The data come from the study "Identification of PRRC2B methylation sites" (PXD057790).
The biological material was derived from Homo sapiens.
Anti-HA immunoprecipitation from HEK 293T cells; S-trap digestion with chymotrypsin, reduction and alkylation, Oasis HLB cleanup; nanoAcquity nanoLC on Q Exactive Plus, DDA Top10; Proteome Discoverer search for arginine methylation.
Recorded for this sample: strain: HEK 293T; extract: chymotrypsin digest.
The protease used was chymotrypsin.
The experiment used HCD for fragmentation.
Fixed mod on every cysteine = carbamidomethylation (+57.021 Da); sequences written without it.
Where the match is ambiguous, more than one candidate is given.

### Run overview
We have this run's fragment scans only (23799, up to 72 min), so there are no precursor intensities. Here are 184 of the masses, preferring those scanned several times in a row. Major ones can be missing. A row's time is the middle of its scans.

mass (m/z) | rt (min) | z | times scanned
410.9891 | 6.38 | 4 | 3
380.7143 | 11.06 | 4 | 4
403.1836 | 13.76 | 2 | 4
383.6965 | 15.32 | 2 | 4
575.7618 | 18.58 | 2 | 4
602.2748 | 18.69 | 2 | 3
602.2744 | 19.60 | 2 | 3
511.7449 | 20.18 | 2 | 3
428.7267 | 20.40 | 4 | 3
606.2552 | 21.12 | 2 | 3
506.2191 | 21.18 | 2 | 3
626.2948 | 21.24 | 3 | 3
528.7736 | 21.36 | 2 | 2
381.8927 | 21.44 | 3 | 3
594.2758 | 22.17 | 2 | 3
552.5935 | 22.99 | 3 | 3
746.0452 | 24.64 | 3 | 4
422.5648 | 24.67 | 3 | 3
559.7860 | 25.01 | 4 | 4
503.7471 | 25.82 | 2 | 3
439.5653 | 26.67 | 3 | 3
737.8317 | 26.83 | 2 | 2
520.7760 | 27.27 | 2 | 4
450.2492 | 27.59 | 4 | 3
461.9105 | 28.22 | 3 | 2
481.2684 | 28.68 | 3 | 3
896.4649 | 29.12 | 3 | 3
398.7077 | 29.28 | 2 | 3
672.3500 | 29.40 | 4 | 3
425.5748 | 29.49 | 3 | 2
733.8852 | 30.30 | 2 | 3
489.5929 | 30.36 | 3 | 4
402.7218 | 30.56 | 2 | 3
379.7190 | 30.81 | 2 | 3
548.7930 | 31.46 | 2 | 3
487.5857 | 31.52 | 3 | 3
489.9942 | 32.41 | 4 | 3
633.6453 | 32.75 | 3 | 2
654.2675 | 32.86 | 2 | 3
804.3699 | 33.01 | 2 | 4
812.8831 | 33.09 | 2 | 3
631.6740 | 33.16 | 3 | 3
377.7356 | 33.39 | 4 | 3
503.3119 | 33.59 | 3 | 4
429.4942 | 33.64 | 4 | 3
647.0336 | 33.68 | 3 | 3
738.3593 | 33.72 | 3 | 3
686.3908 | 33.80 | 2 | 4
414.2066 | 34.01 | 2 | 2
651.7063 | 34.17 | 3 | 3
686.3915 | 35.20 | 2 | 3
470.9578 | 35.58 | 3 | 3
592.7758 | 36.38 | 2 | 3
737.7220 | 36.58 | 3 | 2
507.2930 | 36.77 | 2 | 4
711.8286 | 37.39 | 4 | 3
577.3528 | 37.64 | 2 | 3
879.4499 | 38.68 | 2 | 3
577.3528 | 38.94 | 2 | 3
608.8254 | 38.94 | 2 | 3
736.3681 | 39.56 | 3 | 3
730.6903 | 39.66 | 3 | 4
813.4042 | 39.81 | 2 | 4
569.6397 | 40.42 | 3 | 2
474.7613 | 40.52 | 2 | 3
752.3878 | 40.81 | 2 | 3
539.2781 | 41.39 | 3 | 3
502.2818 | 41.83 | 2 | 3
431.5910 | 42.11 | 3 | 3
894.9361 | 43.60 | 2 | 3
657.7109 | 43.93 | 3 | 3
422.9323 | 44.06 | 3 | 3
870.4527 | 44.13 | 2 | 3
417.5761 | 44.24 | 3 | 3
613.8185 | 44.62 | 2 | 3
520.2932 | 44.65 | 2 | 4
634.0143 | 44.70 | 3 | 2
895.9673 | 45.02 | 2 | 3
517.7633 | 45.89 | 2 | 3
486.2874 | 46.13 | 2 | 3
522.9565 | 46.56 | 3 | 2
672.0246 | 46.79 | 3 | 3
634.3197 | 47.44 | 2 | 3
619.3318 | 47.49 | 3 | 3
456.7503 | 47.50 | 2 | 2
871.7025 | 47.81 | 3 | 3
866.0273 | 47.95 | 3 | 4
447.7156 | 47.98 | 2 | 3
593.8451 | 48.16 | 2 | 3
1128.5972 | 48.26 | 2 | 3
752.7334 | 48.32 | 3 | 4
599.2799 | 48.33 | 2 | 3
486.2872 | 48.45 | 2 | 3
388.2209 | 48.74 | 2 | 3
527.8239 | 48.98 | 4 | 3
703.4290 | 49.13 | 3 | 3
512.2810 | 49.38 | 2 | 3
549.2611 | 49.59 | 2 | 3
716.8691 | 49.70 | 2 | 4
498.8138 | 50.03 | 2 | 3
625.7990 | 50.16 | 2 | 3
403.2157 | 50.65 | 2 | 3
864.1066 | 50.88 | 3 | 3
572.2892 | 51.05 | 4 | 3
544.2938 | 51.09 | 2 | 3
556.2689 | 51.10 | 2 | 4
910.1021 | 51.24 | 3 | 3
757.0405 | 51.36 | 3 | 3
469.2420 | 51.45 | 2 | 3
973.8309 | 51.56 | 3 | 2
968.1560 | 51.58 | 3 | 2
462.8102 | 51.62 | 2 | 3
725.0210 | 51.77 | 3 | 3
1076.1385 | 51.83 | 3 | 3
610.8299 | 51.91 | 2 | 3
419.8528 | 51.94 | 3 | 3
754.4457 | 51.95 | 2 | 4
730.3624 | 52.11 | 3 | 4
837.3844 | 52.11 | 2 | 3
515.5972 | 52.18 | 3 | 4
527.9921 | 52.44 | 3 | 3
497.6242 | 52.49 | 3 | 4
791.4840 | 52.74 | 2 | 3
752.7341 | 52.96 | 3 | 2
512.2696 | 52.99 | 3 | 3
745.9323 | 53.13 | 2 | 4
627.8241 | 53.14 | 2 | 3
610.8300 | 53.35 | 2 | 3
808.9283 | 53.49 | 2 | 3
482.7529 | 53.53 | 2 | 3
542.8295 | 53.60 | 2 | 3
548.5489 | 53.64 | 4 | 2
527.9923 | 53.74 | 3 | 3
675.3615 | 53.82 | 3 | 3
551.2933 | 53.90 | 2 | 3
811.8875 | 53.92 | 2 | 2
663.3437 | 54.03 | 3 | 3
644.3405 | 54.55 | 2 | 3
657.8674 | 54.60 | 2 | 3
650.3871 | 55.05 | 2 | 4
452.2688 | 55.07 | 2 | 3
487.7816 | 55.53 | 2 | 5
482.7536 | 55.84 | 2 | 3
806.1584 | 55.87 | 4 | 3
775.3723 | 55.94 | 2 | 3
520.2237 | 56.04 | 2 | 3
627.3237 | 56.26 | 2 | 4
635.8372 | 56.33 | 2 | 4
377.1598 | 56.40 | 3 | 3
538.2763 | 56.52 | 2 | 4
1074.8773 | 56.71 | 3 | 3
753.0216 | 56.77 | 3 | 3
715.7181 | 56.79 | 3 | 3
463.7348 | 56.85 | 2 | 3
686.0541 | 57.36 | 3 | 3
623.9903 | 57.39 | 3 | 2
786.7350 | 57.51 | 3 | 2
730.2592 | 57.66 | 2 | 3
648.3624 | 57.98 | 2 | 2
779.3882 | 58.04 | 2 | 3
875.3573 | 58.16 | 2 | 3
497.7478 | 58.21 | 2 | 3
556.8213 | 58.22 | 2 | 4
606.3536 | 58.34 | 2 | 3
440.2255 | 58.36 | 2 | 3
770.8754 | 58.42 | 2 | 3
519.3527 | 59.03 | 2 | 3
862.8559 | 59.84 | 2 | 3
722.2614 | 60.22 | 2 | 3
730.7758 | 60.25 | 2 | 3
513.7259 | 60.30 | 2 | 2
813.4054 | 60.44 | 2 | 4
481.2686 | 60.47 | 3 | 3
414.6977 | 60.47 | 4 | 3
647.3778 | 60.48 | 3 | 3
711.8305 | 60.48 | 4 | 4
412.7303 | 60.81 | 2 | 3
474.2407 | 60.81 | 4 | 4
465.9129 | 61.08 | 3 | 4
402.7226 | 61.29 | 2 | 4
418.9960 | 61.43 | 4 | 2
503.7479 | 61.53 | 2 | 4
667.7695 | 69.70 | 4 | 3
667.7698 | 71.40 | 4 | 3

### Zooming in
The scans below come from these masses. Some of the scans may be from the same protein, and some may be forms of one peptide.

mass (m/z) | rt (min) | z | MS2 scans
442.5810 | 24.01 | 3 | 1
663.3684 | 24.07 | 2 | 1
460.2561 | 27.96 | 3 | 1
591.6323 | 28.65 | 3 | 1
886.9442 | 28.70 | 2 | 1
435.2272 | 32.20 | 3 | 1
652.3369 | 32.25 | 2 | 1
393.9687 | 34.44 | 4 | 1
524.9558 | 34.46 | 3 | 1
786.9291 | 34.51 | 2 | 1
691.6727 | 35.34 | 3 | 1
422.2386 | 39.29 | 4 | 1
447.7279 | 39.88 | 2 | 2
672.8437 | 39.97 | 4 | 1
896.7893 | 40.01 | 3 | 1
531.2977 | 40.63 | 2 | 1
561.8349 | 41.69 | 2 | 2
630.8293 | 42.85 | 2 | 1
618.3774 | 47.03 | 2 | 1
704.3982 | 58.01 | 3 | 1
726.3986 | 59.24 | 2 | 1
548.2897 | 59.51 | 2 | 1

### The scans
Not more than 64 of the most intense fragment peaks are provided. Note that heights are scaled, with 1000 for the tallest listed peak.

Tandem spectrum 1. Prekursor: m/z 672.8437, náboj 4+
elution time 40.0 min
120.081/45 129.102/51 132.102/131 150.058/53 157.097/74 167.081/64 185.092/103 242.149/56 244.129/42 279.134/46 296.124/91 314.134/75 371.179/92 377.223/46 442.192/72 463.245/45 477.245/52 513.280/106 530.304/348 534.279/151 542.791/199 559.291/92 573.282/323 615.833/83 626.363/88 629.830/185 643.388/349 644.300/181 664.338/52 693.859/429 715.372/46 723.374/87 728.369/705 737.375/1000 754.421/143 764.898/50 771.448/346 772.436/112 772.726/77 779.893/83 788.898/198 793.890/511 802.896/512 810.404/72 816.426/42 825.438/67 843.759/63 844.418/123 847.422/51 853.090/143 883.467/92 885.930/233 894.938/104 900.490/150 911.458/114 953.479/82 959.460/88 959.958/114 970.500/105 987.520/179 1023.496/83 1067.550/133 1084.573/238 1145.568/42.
Annotated peaks: 132.102 = y1 +L | 530.304 = y4 +RNQ | 643.388 = y5 +I | 771.448 = y6 +Q | 900.490 = y7 +E | 987.520 = y8 +S | 1084.573 = y9 +P | 542.791 = y9 2+ | 644.300 = b6 | 371.179 = b7 2+ +P | 911.458 = b9 +IG | 1145.568 = b11 +PH | 629.830 = b12 2+ +L | 693.859 = b13 2+ +Q | 737.375 = b14 2+ +S | 802.896 = b15 2+ +M | 894.938 = b17 2+ +PS | 959.460 = b18 2+ +E | 1023.496 = b19 2+ +Q | 810.404 = b22 3+ +IRN | 853.090 = b23 3+ +Q | 242.149 = y2-H2O | 513.280 = y4-NH3 | 626.363 = y5-NH3 | 754.421 = y6-NH3 | 883.467 = y7-NH3 | 970.500 = y8-NH3 | 1067.550 = y9-NH3 | 534.279 = y9-NH3 2+ | 728.369 = b14-H2O 2+ | 793.890 = b15-H2O 2+ | 885.930 = b17-H2O 2+ | 157.097 = int PS-CO | 167.081 = int PS-H2O | 185.092 = int PS | 296.124 = int PSE-H2O | 314.134 = int PSE | 442.192 = int PSEQ | 959.958 = b18 2+ M+1
Leading candidate: ATREDAPIGPHLQSMPSEQIRNQL (99%)
From: Eukaryotic translation initiation factor 3 subunit A (EIF3A, Q14152)

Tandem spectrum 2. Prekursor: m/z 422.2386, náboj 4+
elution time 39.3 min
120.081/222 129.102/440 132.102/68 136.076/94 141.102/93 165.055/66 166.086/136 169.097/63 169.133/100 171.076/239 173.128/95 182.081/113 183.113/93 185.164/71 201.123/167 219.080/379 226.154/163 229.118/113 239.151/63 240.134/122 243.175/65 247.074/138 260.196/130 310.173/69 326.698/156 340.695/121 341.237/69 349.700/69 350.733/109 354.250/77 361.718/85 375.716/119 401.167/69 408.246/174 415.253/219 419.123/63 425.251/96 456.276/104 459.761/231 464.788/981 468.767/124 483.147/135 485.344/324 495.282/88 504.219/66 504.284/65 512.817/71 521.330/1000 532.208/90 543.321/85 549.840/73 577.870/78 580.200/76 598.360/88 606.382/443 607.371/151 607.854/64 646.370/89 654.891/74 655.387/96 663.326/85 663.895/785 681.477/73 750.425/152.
Annotated peaks: 132.102 = y1 +L | 350.733 = y5 2+ | 415.253 = y6 2+ +E | 464.788 = y7 2+ +V | 521.330 = y8 2+ +I | 577.870 = y9 2+ +I | 606.382 = y10 2+ +G | 663.895 = y11 2+ +D | 229.118 = b2 +LD | 532.208 = b5 +MDG | 456.276 = y7-NH3 2+ | 512.817 = y8-NH3 2+ | 654.891 = y11-H2O 2+ | 655.387 = y11-NH3 2+ | 201.123 = a2 | 219.080 = int DM-CO | 247.074 = int DM | 419.123 = int DMDG
Leading candidate: LDMDGIIVEKQRRL (99%)
From: Eukaryotic translation initiation factor 3 subunit A (EIF3A, Q14152)

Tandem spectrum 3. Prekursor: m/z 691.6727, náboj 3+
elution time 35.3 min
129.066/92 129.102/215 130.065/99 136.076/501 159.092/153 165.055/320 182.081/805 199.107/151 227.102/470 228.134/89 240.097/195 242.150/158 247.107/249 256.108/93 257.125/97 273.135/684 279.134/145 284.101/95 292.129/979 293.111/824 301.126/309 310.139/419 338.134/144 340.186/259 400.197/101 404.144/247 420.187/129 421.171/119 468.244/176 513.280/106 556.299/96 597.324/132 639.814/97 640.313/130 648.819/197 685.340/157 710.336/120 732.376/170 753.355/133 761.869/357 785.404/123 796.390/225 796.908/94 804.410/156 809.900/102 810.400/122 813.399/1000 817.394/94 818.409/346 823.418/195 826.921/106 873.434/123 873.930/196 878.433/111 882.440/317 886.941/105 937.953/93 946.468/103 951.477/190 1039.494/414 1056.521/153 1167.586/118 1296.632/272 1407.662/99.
Annotated peaks: 182.081 = y1 +Y | 310.139 = y2 +Q | 886.941 = y14 2+ | 301.126 = b2 +NW | 400.197 = b3 +V | 556.299 = b4 +R | 685.340 = b5 +E | 813.399 = b6 +Q | 1039.494 = b8 +PE | 1167.586 = b9 +K | 1296.632 = b10 +E | 648.819 = b10 2+ | 761.869 = b12 2+ +PE | 818.409 = b13 2+ +L | 882.440 = b14 2+ +Q | 946.468 = b15 2+ +Q | 292.129 = y2-H2O | 293.111 = y2-NH3 | 420.187 = y3-H2O | 421.171 = y3-NH3 | 878.433 = y14-NH3 2+ | 284.101 = b2-NH3 | 639.814 = b10-H2O 2+ | 640.313 = b10-NH3 2+ | 753.355 = b12-NH3 2+ | 809.900 = b13-NH3 2+ | 873.434 = b14-H2O 2+ | 873.930 = b14-NH3 2+ | 937.953 = b15-NH3 2+ | 273.135 = a2 | 785.404 = a6 | 199.107 = int PE-CO | 227.102 = int PE | 242.150 = int LQ | 257.125 = int QQ | 340.186 = int PEL | 468.244 = int PELQ | 513.280 = int VREQ | 710.336 = int PEKEPE | 136.076 = imm(Y) | 159.092 = imm(W) | 810.400 = b13-NH3 2+ M+1
Leading candidate: NWVREQPEKEPELQQY (99%)
From: Eukaryotic translation initiation factor 3 subunit A (EIF3A, Q14152)

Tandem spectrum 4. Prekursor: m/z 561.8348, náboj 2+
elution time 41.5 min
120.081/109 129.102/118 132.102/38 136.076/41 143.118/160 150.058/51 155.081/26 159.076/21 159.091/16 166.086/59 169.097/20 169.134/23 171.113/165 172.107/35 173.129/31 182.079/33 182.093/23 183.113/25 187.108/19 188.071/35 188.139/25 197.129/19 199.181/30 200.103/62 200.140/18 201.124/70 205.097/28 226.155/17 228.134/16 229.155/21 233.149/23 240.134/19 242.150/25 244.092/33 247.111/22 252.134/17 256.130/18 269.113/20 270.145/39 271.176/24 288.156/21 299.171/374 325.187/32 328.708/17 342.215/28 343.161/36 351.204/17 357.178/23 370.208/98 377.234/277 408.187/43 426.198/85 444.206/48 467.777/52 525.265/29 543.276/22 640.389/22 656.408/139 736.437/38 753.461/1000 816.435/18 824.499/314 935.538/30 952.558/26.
Annotated peaks: 132.102 = y1 +L | 656.408 = y6 | 328.708 = y6 2+ | 753.461 = y7 +P | 377.234 = y7 2+ | 824.499 = y8 +A | 952.558 = y9 +Q | 171.113 = b2 +GL | 299.171 = b3 +Q | 370.208 = b4 +A | 467.777 = b9 2+ | 736.437 = y7-NH3 | 935.538 = y9-NH3 | 143.118 = a2 | 271.176 = a3 | 342.215 = a4 | 169.097 = int AP | 172.107 = int QA-CO | 200.103 = int QA | 242.150 = int LQ
Leading candidate: GLQAPPTRIGL (99%)
From: Eukaryotic translation initiation factor 3 subunit A (EIF3A, Q14152)

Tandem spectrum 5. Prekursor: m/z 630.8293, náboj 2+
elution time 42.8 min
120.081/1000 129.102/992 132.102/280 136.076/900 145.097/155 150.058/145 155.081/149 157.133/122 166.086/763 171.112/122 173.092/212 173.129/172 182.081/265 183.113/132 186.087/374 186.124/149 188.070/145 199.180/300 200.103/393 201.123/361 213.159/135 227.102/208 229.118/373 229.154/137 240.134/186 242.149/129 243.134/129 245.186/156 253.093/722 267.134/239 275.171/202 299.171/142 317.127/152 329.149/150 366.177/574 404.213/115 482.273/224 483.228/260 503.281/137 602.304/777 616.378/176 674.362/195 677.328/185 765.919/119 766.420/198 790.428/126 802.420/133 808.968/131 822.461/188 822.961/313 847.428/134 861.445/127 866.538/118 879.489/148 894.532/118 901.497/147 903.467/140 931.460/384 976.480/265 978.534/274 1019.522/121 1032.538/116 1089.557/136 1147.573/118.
Annotated peaks: 275.171 = y2 +KQ | 404.213 = y3 +E | 503.281 = y4 +V | 901.497 = y8 | 1032.538 = y9 +M | 1147.573 = y10 +D | 229.118 = b2 +LD | 201.123 = a2
Leading candidate: LDMDGIIVEKQ (90%)
From: Eukaryotic translation initiation factor 3 subunit A (EIF3A, Q14152)

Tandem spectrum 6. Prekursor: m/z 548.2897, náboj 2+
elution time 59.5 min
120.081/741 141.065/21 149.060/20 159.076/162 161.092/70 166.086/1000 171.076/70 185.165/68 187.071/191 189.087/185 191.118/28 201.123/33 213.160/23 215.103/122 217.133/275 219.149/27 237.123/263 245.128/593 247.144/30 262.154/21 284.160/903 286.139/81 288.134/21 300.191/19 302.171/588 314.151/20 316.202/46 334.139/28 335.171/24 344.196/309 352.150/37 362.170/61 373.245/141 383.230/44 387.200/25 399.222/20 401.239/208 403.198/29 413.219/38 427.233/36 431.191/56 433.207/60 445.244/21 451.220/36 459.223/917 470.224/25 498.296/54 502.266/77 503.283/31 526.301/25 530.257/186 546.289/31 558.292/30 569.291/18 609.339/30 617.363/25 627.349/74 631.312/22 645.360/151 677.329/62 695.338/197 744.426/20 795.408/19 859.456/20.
Annotated peaks: 166.086 = y1 +F | 237.123 = y2 +A | 352.150 = y3 +D | 451.220 = y4 +V | 695.338 = y6 +PF | 189.087 = b2 +TS | 302.171 = b3 +L | 401.239 = b4 +V | 498.296 = b5 +P | 645.360 = b6 +F | 744.426 = b7 +V | 859.456 = b8 +D | 334.139 = y3-H2O | 433.207 = y4-H2O | 677.329 = y6-H2O | 171.076 = b2-H2O | 284.160 = b3-H2O | 383.230 = b4-H2O | 627.349 = b6-H2O | 161.092 = a2 | 373.245 = a4 | 617.363 = a6 | 159.076 = int DA-CO | 185.165 = int LV-CO | 187.071 = int DA | 201.123 = int SL | 213.160 = int LV | 215.103 = int VD | 217.133 = int PF-CO | 219.149 = int FV-CO | 245.128 = int PF | 247.144 = int FV | 286.139 = int VDA | 300.191 = int SLV | 344.196 = int VPF | 362.170 = int FVD | 459.223 = int PFVD | 530.257 = int PFVDA | 120.081 = imm(F)
Leading candidate: TSLVPFVDAF (99%)
From: Eukaryotic translation initiation factor 3 subunit A (EIF3A, Q14152)

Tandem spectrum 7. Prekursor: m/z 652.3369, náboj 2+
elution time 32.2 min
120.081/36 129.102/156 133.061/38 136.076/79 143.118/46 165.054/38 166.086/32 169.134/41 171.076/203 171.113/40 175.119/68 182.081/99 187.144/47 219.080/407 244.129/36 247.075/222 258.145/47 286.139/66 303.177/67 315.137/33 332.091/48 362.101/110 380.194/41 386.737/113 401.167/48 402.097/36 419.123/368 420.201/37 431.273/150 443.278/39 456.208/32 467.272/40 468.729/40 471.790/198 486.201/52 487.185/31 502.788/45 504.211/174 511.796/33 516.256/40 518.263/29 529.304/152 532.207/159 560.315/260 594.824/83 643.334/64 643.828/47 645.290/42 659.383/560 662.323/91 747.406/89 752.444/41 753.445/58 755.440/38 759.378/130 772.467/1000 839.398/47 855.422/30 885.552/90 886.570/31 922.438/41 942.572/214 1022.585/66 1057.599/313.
Annotated peaks: 175.119 = y1 +R | 303.177 = y2 +Q | 431.273 = y3 +K | 560.315 = y4 +E | 659.383 = y5 +V | 772.467 = y6 +I | 386.737 = y6 2+ | 885.552 = y7 +I | 443.278 = y7 2+ | 942.572 = y8 +G | 471.790 = y8 2+ | 1057.599 = y9 +D | 529.304 = y9 2+ | 594.824 = y10 2+ +M | 247.075 = b2 +DM | 362.101 = b3 +D | 419.123 = b4 +G | 532.207 = b5 +I | 645.290 = b6 +I | 755.440 = y6-NH3 | 219.080 = a2 | 504.211 = a5 | 643.334 = precursor-H2O 2+ | 643.828 = precursor-NH3 2+ | 143.118 = int GI-CO | 171.113 = int GI | 258.145 = int EK | 286.139 = int DGI
Leading candidate: DMDGIIVEKQR (99%)
From: Eukaryotic translation initiation factor 3 subunit A (EIF3A, Q14152)

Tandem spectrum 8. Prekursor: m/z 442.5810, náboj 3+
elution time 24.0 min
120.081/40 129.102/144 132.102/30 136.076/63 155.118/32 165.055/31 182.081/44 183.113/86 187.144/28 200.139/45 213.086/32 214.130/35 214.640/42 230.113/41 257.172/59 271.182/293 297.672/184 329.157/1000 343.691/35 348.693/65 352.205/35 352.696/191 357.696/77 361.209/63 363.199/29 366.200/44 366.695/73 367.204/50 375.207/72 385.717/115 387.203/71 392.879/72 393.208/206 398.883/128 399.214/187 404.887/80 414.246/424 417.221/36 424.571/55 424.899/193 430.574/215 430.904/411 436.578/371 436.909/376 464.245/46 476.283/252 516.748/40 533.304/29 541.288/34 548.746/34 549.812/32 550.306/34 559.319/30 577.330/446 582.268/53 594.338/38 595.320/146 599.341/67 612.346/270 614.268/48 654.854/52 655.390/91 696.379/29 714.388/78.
Annotated peaks: 132.102 = y1 +L | 476.283 = y4 +SRT | 577.330 = y5 +T | 714.388 = y6 +H | 357.696 = y6 2+ | 599.341 = y10 2+ | 612.346 = b5 | 375.207 = b6 2+ +H | 559.319 = y5-H2O | 696.379 = y6-H2O | 348.693 = y6-H2O 2+ | 541.288 = y9-NH3 2+ | 594.338 = b5-H2O | 595.320 = b5-NH3 | 297.672 = b5-H2O 2+ | 366.200 = b6-H2O 2+ | 366.695 = b6-NH3 2+ | 417.221 = b7-NH3 2+ | 200.139 = a2 | 436.578 = precursor-H2O 3+ | 436.909 = precursor-NH3 3+
Leading candidate: QVRIDHTSRTL (99%)
From: Eukaryotic translation initiation factor 3 subunit A (EIF3A, Q14152)

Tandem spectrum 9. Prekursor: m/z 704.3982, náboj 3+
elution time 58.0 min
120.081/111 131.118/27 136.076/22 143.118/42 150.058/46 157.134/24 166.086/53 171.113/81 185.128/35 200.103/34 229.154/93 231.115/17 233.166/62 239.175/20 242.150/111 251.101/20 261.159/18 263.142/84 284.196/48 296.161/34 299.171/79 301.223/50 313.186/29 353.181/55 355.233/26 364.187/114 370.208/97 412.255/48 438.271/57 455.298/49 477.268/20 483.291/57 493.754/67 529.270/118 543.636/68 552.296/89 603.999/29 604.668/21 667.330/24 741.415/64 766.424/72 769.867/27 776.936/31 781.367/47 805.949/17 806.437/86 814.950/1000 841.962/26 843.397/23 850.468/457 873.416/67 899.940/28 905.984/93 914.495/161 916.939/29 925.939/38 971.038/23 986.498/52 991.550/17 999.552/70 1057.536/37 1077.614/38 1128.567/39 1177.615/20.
Annotated peaks: 166.086 = y1 +F | 552.296 = y4 +MVR | 781.367 = y6 +ND | 766.424 = y13 2+ | 814.950 = y14 2+ +P | 850.468 = y15 2+ +A | 914.495 = y16 2+ +Q | 971.038 = y17 2+ +L | 999.552 = y18 2+ +G | 171.113 = b2 +LG | 284.196 = b3 +L | 412.255 = b4 +Q | 483.291 = b5 +A | 805.949 = y14-H2O 2+ | 806.437 = y14-NH3 2+ | 841.962 = y15-NH3 2+ | 905.984 = y16-NH3 2+ | 143.118 = a2 | 455.298 = a5 | 200.103 = int QA | 231.115 = int MV | 242.150 = int LQ | 296.161 = int PPT | 299.171 = int GLQ | 313.186 = int LQA | 370.208 = int GLQA | 120.081 = imm(F)
Leading candidate: LGLQAPPTRIGLINDMVRF (99%)
From: Eukaryotic translation initiation factor 3 subunit A (EIF3A, Q14152)

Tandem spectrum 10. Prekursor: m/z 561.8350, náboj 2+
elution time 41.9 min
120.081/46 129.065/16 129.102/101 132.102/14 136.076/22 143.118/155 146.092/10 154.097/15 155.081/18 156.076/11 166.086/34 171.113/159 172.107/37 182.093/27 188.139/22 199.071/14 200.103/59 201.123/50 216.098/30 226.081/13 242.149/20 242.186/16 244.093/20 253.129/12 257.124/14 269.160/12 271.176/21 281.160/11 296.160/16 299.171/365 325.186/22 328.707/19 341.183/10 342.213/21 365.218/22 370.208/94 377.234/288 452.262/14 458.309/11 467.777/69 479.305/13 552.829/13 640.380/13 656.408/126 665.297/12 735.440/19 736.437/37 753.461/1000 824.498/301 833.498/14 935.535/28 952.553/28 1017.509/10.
The same precursor as scan 4 and at about the same time. Shared peaks include scan 4's b9 2+, y1, y6, y6 2+, y7, y7 2+, y8 and y9.
Annotated peaks: 132.102 = y1 +L | 458.309 = y4 +RIG | 656.408 = y6 +PT | 328.707 = y6 2+ | 753.461 = y7 +P | 377.234 = y7 2+ | 824.498 = y8 +A | 952.553 = y9 +Q | 171.113 = b2 +GL | 299.171 = b3 +Q | 370.208 = b4 +A | 467.777 = b9 2+ | 736.437 = y7-NH3 | 935.535 = y9-NH3 | 281.160 = b3-H2O | 143.118 = a2 | 271.176 = a3 | 342.213 = a4 | 552.829 = precursor-H2O 2+ | 172.107 = int QA-CO | 200.103 = int QA | 242.149 = int LQ | 296.160 = int PPT | 452.262 = int PPTR
Leading candidate: GLQAPPTRIGL (99%)
From: Eukaryotic translation initiation factor 3 subunit A (EIF3A, Q14152)

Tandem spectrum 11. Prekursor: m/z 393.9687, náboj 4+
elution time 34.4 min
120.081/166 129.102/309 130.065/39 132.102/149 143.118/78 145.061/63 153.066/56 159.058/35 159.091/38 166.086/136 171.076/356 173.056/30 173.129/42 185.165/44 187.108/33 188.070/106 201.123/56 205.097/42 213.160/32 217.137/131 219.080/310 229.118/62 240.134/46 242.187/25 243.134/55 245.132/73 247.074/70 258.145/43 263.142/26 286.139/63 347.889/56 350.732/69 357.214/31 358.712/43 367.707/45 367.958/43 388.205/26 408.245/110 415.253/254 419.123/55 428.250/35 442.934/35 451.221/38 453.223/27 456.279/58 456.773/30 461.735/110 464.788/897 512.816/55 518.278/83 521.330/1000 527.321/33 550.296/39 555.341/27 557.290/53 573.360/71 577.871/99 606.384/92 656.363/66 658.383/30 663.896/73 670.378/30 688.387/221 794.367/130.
Relative to scan 2, the neutral mass is about 113.08 Da lighter. Shared peaks include scan 2's y1, y5 2+, y6 2+, y7 2+, y8 2+, y9 2+, y10 2+ and y11 2+. Moved by the same mass: scan 2's b5 to 419.123 (b4 here).
Annotated peaks: 132.102 = y1 +L | 350.732 = y5 2+ | 415.253 = y6 2+ +E | 464.788 = y7 2+ +V | 521.330 = y8 2+ +I | 347.889 = y8 3+ | 577.871 = y9 2+ +I | 606.384 = y10 2+ +G | 663.896 = y11 2+ +D | 442.934 = y11 3+ | 247.074 = b2 +DM | 419.123 = b4 +DG | 555.341 = y4-NH3 | 456.279 = y7-NH3 2+ | 512.816 = y8-NH3 2+ | 219.080 = a2 | 145.061 = int DG-CO | 173.056 = int DG | 185.165 = int IV-CO | 201.123 = int VE-CO | 213.160 = int IV | 229.118 = int VE | 240.134 = int EK-H2O | 258.145 = int EK | 286.139 = int DGI | 357.214 = int VEK
Leading candidate: DMDGIIVEKQRRL (99%)
From: Eukaryotic translation initiation factor 3 subunit A (EIF3A, Q14152)

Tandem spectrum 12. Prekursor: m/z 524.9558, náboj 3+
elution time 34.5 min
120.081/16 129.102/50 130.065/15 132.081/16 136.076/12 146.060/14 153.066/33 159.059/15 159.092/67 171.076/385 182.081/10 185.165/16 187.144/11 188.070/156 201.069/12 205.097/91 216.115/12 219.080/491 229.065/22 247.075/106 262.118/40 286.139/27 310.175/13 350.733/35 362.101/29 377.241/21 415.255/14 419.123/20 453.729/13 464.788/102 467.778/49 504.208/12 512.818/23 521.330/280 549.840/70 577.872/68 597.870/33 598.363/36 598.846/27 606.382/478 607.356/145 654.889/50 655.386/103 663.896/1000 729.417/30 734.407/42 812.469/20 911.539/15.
Same neutral mass as scan 11, at another charge and at about the same time. The peaks in common include scan 11's b4, y5 2+, y6 2+, y7 2+, y8 2+, y9 2+, y10 2+ and y11 2+.
Annotated peaks: 350.733 = y5 2+ | 415.255 = y6 2+ +E | 464.788 = y7 2+ +V | 521.330 = y8 2+ +I | 577.872 = y9 2+ +I | 606.382 = y10 2+ +G | 663.896 = y11 2+ +D | 729.417 = y12 2+ +M | 247.075 = b2 +DM | 362.101 = b3 +D | 419.123 = b4 +G | 812.469 = y6-NH3 | 911.539 = y7-NH3 | 512.818 = y8-NH3 2+ | 597.870 = y10-NH3 2+ | 654.889 = y11-H2O 2+ | 655.386 = y11-NH3 2+ | 229.065 = b2-H2O | 219.080 = a2 | 286.139 = int DGI
Leading candidate: DMDGIIVEKQRRL (99%)
From: Eukaryotic translation initiation factor 3 subunit A (EIF3A, Q14152)

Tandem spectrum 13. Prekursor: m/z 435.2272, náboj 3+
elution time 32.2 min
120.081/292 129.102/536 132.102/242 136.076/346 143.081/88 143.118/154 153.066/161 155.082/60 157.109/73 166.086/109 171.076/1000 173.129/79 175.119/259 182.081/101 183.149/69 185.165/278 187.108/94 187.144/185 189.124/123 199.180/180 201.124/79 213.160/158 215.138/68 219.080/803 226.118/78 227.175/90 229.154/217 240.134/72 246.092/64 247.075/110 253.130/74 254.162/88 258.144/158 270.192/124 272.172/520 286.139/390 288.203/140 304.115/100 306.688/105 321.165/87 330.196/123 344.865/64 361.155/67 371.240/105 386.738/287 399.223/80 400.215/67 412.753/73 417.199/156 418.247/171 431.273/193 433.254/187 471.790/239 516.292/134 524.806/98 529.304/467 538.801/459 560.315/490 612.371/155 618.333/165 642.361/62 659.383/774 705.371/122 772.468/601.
The same neutral mass as scan 7, in a different charge state and at about the same time. The peaks in common include that scan's y1, y3, y4, y5, y6, y6 2+, y8 2+ and y9 2+.
Annotated peaks: 175.119 = y1 +R | 431.273 = y3 +KQ | 560.315 = y4 +E | 659.383 = y5 +V | 330.196 = y5 2+ | 772.468 = y6 +I | 386.738 = y6 2+ | 471.790 = y8 2+ +GI | 529.304 = y9 2+ +D | 247.075 = b2 +DM | 157.109 = y1-H2O | 642.361 = y5-NH3 | 219.080 = a2 | 286.139 = int DGI | 399.223 = int DGII
Leading candidate: DMDGIIVEKQR (99%)
From: Eukaryotic translation initiation factor 3 subunit A (EIF3A, Q14152)

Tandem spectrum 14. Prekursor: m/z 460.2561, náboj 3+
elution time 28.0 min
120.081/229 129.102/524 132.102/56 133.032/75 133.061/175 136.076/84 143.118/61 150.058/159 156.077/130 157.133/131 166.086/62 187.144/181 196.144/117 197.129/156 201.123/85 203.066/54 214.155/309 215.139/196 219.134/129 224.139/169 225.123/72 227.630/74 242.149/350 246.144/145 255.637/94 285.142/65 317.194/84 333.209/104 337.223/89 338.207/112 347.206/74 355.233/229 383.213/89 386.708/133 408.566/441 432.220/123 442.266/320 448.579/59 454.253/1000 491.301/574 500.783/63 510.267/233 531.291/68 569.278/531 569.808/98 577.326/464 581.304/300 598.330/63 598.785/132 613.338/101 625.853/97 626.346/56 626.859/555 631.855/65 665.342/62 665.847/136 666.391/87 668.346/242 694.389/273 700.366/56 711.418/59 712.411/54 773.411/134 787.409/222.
Annotated peaks: 156.077 = y1 +H | 383.213 = y3 +AR | 454.253 = y4 +A | 227.630 = y4 2+ | 569.278 = y5 +D | 285.142 = y5 2+ | 668.346 = y6 +V | 625.853 = y11 2+ | 242.149 = b2 +QL | 598.330 = b5 +ERA | 711.418 = b6 +I | 224.139 = b2-H2O | 225.123 = b2-NH3 | 510.267 = b4-NH3 | 255.637 = b4-NH3 2+ | 581.304 = b5-NH3 | 694.389 = b6-NH3 | 347.206 = b6-H2O 2+ | 214.155 = a2
Leading candidate: QLERAIVDAARH (99%)
From: Eukaryotic translation initiation factor 3 subunit A (EIF3A, Q14152)

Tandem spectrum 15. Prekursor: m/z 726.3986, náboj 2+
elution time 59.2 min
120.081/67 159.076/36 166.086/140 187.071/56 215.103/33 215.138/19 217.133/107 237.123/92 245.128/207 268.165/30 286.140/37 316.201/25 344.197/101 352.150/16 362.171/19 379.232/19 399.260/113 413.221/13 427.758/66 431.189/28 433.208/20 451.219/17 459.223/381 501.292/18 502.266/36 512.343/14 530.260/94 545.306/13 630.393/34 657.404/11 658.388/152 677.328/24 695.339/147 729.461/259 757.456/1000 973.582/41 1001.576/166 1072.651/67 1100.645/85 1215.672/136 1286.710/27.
Compared with scan 6, the neutral mass is about 356.22 Da heavier. Shared peaks include that scan's y1, y2, y3, y4 and y6. Moved by the same mass: scan 6's b2 to 545.306 (b5 here), b3 to 658.388 (b6 here), b4 to 757.456 (b7 here), b6 to 1001.576 (b9 here), b7 to 1100.645 (b10 here).
Annotated peaks: 166.086 = y1 +F | 237.123 = y2 +A | 352.150 = y3 +D | 451.219 = y4 +V | 695.339 = y6 +PF | 545.306 = b5 | 658.388 = b6 +L | 757.456 = b7 +V | 379.232 = b7 2+ | 427.758 = b8 2+ +P | 1001.576 = b9 +F | 501.292 = b9 2+ | 1100.645 = b10 +V | 1215.672 = b11 +D | 1286.710 = b12 +A | 433.208 = y4-H2O | 677.328 = y6-H2O | 630.393 = a6 | 729.461 = a7 | 973.582 = a9 | 1072.651 = a10 | 159.076 = int DA-CO | 187.071 = int DA | 215.103 = int VD | 215.138 = int LT | 217.133 = int PF-CO | 245.128 = int PF | 286.140 = int VDA | 344.197 = int VPF | 362.171 = int FVD | 459.223 = int PFVD | 530.260 = int PFVDA | 120.081 = imm(F)
Leading candidate: SRLTSLVPFVDAF (99%)
From: Eukaryotic translation initiation factor 3 subunit A (EIF3A, Q14152)

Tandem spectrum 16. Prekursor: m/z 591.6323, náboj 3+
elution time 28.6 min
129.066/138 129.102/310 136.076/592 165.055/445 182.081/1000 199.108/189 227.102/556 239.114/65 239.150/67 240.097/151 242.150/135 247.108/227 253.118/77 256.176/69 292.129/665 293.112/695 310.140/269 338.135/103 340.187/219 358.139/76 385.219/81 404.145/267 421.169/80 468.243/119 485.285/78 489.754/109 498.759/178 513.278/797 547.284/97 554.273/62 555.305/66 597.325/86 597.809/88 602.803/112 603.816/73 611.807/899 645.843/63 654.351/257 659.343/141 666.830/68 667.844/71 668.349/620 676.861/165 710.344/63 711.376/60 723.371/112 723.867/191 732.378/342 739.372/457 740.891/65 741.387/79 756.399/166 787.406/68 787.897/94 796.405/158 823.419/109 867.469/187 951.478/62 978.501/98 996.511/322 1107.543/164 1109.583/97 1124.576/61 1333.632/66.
Compared with scan 3, the neutral mass is about 300.12 Da lighter. Recurring here: scan 3's y1 and y2. Shifted by that mass: that scan's b4 to 256.176 (b2 here), b5 to 385.219 (b3 here), b6 to 513.278 (b4 here), b8 to 739.372 (b6 here), b9 to 867.469 (b7 here).
Annotated peaks: 182.081 = y1 +Y | 310.140 = y2 +Q | 256.176 = b2 +VR | 385.219 = b3 +E | 513.278 = b4 +Q | 739.372 = b6 +PE | 867.469 = b7 +K | 996.511 = b8 +E | 498.759 = b8 2+ | 547.284 = b9 2+ +P | 611.807 = b10 2+ +E | 668.349 = b11 2+ +L | 732.378 = b12 2+ +Q | 796.405 = b13 2+ +Q | 292.129 = y2-H2O | 293.112 = y2-NH3 | 421.169 = y3-NH3 | 239.150 = b2-NH3 | 978.501 = b8-H2O | 489.754 = b8-H2O 2+ | 602.803 = b10-H2O 2+ | 659.343 = b11-H2O 2+ | 723.371 = b12-H2O 2+ | 723.867 = b12-NH3 2+ | 787.406 = b13-H2O 2+ | 787.897 = b13-NH3 2+ | 485.285 = a4 | 711.376 = a6 | 199.108 = int PE-CO | 227.102 = int PE | 242.150 = int LQ | 340.187 = int PEL | 468.243 = int PELQ | 136.076 = imm(Y)
Leading candidate: VREQPEKEPELQQY (99%)
From: Eukaryotic translation initiation factor 3 subunit A (EIF3A, Q14152)

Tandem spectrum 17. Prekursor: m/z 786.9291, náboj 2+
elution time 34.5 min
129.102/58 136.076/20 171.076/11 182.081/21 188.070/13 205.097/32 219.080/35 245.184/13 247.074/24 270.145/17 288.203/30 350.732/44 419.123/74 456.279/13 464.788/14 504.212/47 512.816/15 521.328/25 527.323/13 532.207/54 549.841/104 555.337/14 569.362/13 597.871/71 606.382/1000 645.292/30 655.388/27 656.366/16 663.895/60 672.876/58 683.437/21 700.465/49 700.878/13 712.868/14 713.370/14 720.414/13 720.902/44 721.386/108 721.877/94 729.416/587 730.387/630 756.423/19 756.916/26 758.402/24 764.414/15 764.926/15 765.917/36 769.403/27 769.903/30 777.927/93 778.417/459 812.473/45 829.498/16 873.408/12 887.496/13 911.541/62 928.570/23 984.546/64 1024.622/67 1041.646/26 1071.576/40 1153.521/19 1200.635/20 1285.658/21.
The same neutral mass as scan 12, at another charge and at about the same time. The peaks in common include scan 12's b2, b4, y7 2+, y8 2+, y10 2+, y11 2+ and y12 2+.
Annotated peaks: 288.203 = y2 +RL | 829.498 = y6 | 928.570 = y7 +V | 464.788 = y7 2+ | 1041.646 = y8 +I | 521.328 = y8 2+ | 606.382 = y10 2+ +GI | 663.895 = y11 2+ +D | 729.416 = y12 2+ +M | 247.074 = b2 +DM | 419.123 = b4 +DG | 532.207 = b5 +I | 645.292 = b6 +I | 873.408 = b8 +VE | 1285.658 = b11 +KQR | 721.386 = b12 2+ +R | 555.337 = y4-NH3 | 683.437 = y5-NH3 | 812.473 = y6-NH3 | 911.541 = y7-NH3 | 456.279 = y7-NH3 2+ | 1024.622 = y8-NH3 | 512.816 = y8-NH3 2+ | 569.362 = y9-NH3 2+ | 597.871 = y10-NH3 2+ | 655.388 = y11-NH3 2+ | 720.414 = y12-H2O 2+ | 720.902 = y12-NH3 2+ | 712.868 = b12-NH3 2+ | 219.080 = a2 | 504.212 = a5 | 777.927 = precursor-H2O 2+ | 778.417 = precursor-NH3 2+ | 713.370 = b12-NH3 2+ M+1
Leading candidate: DMDGIIVEKQRRL (99%)
From: Eukaryotic translation initiation factor 3 subunit A (EIF3A, Q14152)

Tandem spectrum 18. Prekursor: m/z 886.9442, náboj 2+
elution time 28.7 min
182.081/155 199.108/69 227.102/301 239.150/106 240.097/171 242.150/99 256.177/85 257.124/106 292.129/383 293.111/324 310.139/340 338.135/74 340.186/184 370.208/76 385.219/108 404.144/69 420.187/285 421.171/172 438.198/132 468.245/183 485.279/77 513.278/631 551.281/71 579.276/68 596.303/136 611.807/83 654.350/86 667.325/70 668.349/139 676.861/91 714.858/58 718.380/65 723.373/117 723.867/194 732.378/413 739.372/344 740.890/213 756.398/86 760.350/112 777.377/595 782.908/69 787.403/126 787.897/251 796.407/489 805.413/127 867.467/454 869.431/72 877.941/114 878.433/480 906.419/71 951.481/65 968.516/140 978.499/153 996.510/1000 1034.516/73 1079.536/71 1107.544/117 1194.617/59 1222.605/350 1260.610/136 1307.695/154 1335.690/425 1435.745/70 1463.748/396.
Same neutral mass as scan 16, at another charge and at about the same time. Shared peaks include scan 16's b7, b8, b10 2+, b11 2+, b12 2+, b13 2+, y1 and y2.
Annotated peaks: 182.081 = y1 +Y | 310.139 = y2 +Q | 438.198 = y3 +Q | 551.281 = y4 +L | 777.377 = y6 +PE | 906.419 = y7 +E | 1034.516 = y8 +K | 1260.610 = y10 +PE | 256.177 = b2 +VR | 385.219 = b3 +E | 513.278 = b4 +Q | 739.372 = b6 +PE | 867.467 = b7 +K | 996.510 = b8 +E | 1222.605 = b10 +PE | 611.807 = b10 2+ | 1335.690 = b11 +L | 668.349 = b11 2+ | 1463.748 = b12 +Q | 732.378 = b12 2+ | 796.407 = b13 2+ +Q | 292.129 = y2-H2O | 293.111 = y2-NH3 | 420.187 = y3-H2O | 421.171 = y3-NH3 | 760.350 = y6-NH3 | 239.150 = b2-NH3 | 978.499 = b8-H2O | 723.373 = b12-H2O 2+ | 723.867 = b12-NH3 2+ | 787.403 = b13-H2O 2+ | 787.897 = b13-NH3 2+ | 968.516 = a8 | 1194.617 = a10 | 1307.695 = a11 | 1435.745 = a12 | 877.941 = precursor-H2O 2+ | 878.433 = precursor-NH3 2+ | 199.108 = int PE-CO | 227.102 = int PE | 242.150 = int LQ | 257.124 = int QQ | 340.186 = int PEL | 370.208 = int LQQ | 468.245 = int PELQ | 596.303 = int PELQQ
Leading candidate: VREQPEKEPELQQY (99%)
From: Eukaryotic translation initiation factor 3 subunit A (EIF3A, Q14152)

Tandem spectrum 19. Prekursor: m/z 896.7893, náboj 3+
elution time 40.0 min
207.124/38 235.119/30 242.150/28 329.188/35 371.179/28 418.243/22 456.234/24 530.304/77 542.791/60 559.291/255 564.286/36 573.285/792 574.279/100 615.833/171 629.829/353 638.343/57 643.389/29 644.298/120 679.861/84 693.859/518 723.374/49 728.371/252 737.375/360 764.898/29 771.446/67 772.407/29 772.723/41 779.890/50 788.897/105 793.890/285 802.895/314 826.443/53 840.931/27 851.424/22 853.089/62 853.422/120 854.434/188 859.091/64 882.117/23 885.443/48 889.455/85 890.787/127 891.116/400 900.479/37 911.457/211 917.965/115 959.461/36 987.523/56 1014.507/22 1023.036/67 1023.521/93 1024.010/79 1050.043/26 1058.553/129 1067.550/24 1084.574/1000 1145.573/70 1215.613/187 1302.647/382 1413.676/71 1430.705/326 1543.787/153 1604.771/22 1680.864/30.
The same neutral mass as scan 1, in a different charge state and at about the same time. The peaks in common include that scan's b15 2+, b18 2+, y4, y5, y6, y8, y9 and y9 2+.
Annotated peaks: 530.304 = y4 | 643.389 = y5 +I | 771.446 = y6 +Q | 987.523 = y8 +SE | 1084.574 = y9 +P | 542.791 = y9 2+ | 1215.613 = y10 +M | 1302.647 = y11 +S | 1430.705 = y12 +Q | 1543.787 = y13 +L | 840.931 = y14 2+ +H | 889.455 = y15 2+ +P | 917.965 = y16 2+ +G | 1023.036 = y18 2+ +PI | 1058.553 = y19 2+ +A | 644.298 = b6 | 371.179 = b7 2+ +P | 854.434 = b8 +I | 911.457 = b9 +G | 456.234 = b9 2+ | 1145.573 = b11 +PH | 573.285 = b11 2+ | 629.829 = b12 2+ +L | 693.859 = b13 2+ +Q | 737.375 = b14 2+ +S | 1604.771 = b15 +M | 802.895 = b15 2+ | 851.424 = b16 2+ +P | 959.461 = b18 2+ +SE | 242.150 = y2-H2O | 1067.550 = y9-NH3 | 1413.676 = y12-NH3 | 1050.043 = y19-NH3 2+ | 564.286 = b11-H2O 2+ | 728.371 = b14-H2O 2+ | 793.890 = b15-H2O 2+ | 826.443 = a8 | 890.787 = precursor-H2O 3+ | 891.116 = precursor-NH3 3+ | 207.124 = int PH-CO | 235.119 = int PH
Leading candidate: ATREDAPIGPHLQSMPSEQIRNQL (99%)
From: Eukaryotic translation initiation factor 3 subunit A (EIF3A, Q14152)

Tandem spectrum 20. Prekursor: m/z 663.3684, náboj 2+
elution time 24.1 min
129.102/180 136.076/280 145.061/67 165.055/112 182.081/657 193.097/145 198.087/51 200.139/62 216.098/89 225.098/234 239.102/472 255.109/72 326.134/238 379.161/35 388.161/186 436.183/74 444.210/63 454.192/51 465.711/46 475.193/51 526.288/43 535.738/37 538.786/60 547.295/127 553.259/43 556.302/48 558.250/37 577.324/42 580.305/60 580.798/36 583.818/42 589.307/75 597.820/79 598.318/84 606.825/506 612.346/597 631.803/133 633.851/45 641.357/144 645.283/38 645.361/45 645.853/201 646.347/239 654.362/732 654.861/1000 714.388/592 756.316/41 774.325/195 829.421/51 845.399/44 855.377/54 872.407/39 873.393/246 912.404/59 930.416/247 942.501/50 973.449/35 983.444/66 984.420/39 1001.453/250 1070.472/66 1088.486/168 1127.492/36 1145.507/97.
Same neutral mass as scan 8, in a different charge state and at about the same time. Recurring here: that scan's b5, y5 and y6.
Annotated peaks: 577.324 = y5 | 714.388 = y6 +H | 829.421 = y7 +D | 942.501 = y8 +I | 612.346 = b5 | 547.295 = b9 2+ | 597.820 = b10 2+ +T | 538.786 = b9-NH3 2+ | 589.307 = b10-NH3 2+ | 200.139 = a2 | 654.362 = precursor-H2O 2+ | 654.861 = precursor-NH3 2+ | 598.318 = b10 2+ M+1
Leading candidate: QVRIDHTSRTL (99%)
From: Eukaryotic translation initiation factor 3 subunit A (EIF3A, Q14152)
Another precursor seems to contribute: KAENNSEVGASGY (2+), giving 182.081 = y1 | 239.102 = y2 | 326.134 = y3 | 454.192 = y5 | 553.259 = y6 | 872.407 = b8

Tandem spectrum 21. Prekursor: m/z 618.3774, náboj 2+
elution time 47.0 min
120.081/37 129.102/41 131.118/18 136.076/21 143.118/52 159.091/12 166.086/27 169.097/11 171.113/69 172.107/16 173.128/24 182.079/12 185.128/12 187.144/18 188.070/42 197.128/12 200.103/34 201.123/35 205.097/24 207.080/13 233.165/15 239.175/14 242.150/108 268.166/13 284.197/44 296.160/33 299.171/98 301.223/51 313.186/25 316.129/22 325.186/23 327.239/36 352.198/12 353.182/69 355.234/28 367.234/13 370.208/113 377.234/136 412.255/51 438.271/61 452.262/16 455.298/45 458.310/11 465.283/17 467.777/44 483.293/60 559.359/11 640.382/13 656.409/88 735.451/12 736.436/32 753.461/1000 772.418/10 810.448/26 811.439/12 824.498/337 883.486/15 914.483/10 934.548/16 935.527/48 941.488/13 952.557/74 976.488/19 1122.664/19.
Compared with scan 10, the neutral mass is about 113.08 Da heavier. Recurring here: that scan's y4, y6, y7, y7 2+, y8 and y9. Moved by the same mass: that scan's b2 to 284.197 (b3 here), b3 to 412.255 (b4 here), b4 to 483.293 (b5 here).
Annotated peaks: 458.310 = y4 | 559.359 = y5 +T | 656.409 = y6 +P | 753.461 = y7 +P | 377.234 = y7 2+ | 824.498 = y8 +A | 952.557 = y9 +Q | 1122.664 = y11 +GL | 171.113 = b2 +LG | 284.197 = b3 +L | 412.255 = b4 +Q | 483.293 = b5 +A | 934.548 = b9 | 467.777 = b9 2+ | 735.451 = y7-H2O | 736.436 = y7-NH3 | 935.527 = y9-NH3 | 465.283 = b5-H2O | 143.118 = a2 | 455.298 = a5 | 169.097 = int AP | 172.107 = int QA-CO | 200.103 = int QA | 242.150 = int LQ | 296.160 = int PPT | 299.171 = int GLQ | 313.186 = int LQA | 370.208 = int GLQA | 452.262 = int PPTR
Leading candidate: LGLQAPPTRIGL (99%)
From: Eukaryotic translation initiation factor 3 subunit A (EIF3A, Q14152)

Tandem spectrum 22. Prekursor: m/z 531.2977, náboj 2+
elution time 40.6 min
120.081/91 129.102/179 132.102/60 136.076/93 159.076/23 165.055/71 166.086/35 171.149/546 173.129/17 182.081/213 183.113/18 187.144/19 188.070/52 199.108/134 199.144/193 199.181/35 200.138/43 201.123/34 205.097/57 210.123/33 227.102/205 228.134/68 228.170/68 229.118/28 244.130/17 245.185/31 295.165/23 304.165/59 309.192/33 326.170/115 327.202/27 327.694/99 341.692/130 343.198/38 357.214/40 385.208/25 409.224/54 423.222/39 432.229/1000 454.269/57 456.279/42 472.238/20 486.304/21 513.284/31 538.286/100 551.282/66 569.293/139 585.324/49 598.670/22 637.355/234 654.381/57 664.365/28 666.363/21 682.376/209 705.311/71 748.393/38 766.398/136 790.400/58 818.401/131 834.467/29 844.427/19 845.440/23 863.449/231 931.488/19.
Annotated peaks: 182.081 = y1 +Y | 295.165 = y2 +L | 538.286 = y4 +KD | 637.355 = y5 +V | 766.398 = y6 +E | 863.449 = y7 +P | 432.229 = y7 2+ | 199.144 = b2 +VV | 748.393 = y6-H2O | 845.440 = y7-H2O | 423.222 = y7-H2O 2+ | 171.149 = a2 | 199.108 = int PE-CO | 201.123 = int EV-CO | 227.102 = int PE | 228.170 = int VK | 229.118 = int EV | 244.130 = int KD | 326.170 = int VPE | 343.198 = int VKD | 357.214 = int EVK | 454.269 = int PEVK | 456.279 = int VKDL | 472.238 = int EVKD | 569.293 = int PEVKD | 682.376 = int PEVKDL | 136.076 = imm(Y)
Leading candidate: VVPEVKDLY (98%)
From: Eukaryotic translation initiation factor 3 subunit A (EIF3A, Q14152)

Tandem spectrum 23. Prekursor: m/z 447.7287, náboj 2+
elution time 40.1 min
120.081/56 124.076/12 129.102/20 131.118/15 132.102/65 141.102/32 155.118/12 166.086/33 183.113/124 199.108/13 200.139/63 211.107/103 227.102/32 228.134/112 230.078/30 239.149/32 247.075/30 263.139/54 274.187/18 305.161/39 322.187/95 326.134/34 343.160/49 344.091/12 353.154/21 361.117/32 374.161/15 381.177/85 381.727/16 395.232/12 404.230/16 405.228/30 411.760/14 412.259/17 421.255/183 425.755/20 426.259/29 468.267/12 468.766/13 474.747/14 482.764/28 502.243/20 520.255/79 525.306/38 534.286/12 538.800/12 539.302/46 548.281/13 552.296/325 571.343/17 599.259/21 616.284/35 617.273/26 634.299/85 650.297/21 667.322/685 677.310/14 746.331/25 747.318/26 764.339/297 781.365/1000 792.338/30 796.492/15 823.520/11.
Against scan 9, this peptide measures about 1216.73 Da lighter. The peaks in common include that scan's y1, y4 and y6.
Annotated peaks: 166.086 = y1 +F | 322.187 = y2 +R | 421.255 = y3 +V | 552.296 = y4 +M | 667.322 = y5 +D | 781.365 = y6 +N | 228.134 = b2 +IN | 343.160 = b3 +D | 305.161 = y2-NH3 | 404.230 = y3-NH3 | 534.286 = y4-H2O | 650.297 = y5-NH3 | 764.339 = y6-NH3 | 211.107 = b2-NH3 | 326.134 = b3-NH3 | 200.139 = a2 | 230.078 = int ND | 247.075 = int DM | 361.117 = int NDM | 502.243 = int DMVR | 120.081 = imm(F)
Leading candidate: INDMVRF (99%)
From: Eukaryotic translation initiation factor 3 subunit A (EIF3A, Q14152)

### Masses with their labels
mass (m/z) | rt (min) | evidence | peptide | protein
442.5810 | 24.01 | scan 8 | QVRIDHTSRTL | EIF3A
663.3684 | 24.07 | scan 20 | QVRIDHTSRTL | EIF3A
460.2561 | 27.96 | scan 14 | QLERAIVDAARH | EIF3A
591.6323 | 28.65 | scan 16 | VREQPEKEPELQQY | EIF3A
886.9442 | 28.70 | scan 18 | VREQPEKEPELQQY | EIF3A
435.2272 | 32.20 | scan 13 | DMDGIIVEKQR | EIF3A
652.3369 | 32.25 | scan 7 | DMDGIIVEKQR | EIF3A
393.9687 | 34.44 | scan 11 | DMDGIIVEKQRRL | EIF3A
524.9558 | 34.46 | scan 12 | DMDGIIVEKQRRL | EIF3A
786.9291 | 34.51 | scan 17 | DMDGIIVEKQRRL | EIF3A
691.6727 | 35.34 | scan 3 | NWVREQPEKEPELQQY | EIF3A
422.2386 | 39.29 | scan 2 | LDMDGIIVEKQRRL | EIF3A
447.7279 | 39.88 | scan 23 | INDMVRF | EIF3A
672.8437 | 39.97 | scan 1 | ATREDAPIGPHLQSMPSEQIRNQL | EIF3A
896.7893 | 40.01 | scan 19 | ATREDAPIGPHLQSMPSEQIRNQL | EIF3A
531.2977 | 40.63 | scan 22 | VVPEVKDLY | EIF3A
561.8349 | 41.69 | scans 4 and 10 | GLQAPPTRIGL | EIF3A
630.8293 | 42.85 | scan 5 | LDMDGIIVEKQ | EIF3A
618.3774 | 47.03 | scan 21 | LGLQAPPTRIGL | EIF3A
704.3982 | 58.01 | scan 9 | LGLQAPPTRIGLINDMVRF | EIF3A
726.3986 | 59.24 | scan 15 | SRLTSLVPFVDAF | EIF3A
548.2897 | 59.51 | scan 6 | TSLVPFVDAF | EIF3A

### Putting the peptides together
- Scans 1, 2, 3, 4, 5, 6, 7, 8, 9, 10, 11, 12, 13, 14, 15, 16, 17, 18, 19, 20, 21, 22 and 23: 16 peptides of Eukaryotic translation initiation factor 3 subunit A (EIF3A, Q14152). These scans cover residues 342-355, 359-377, 383-391, 412-427, 453-477, 481-491 and 500-523 of its 1382 residues.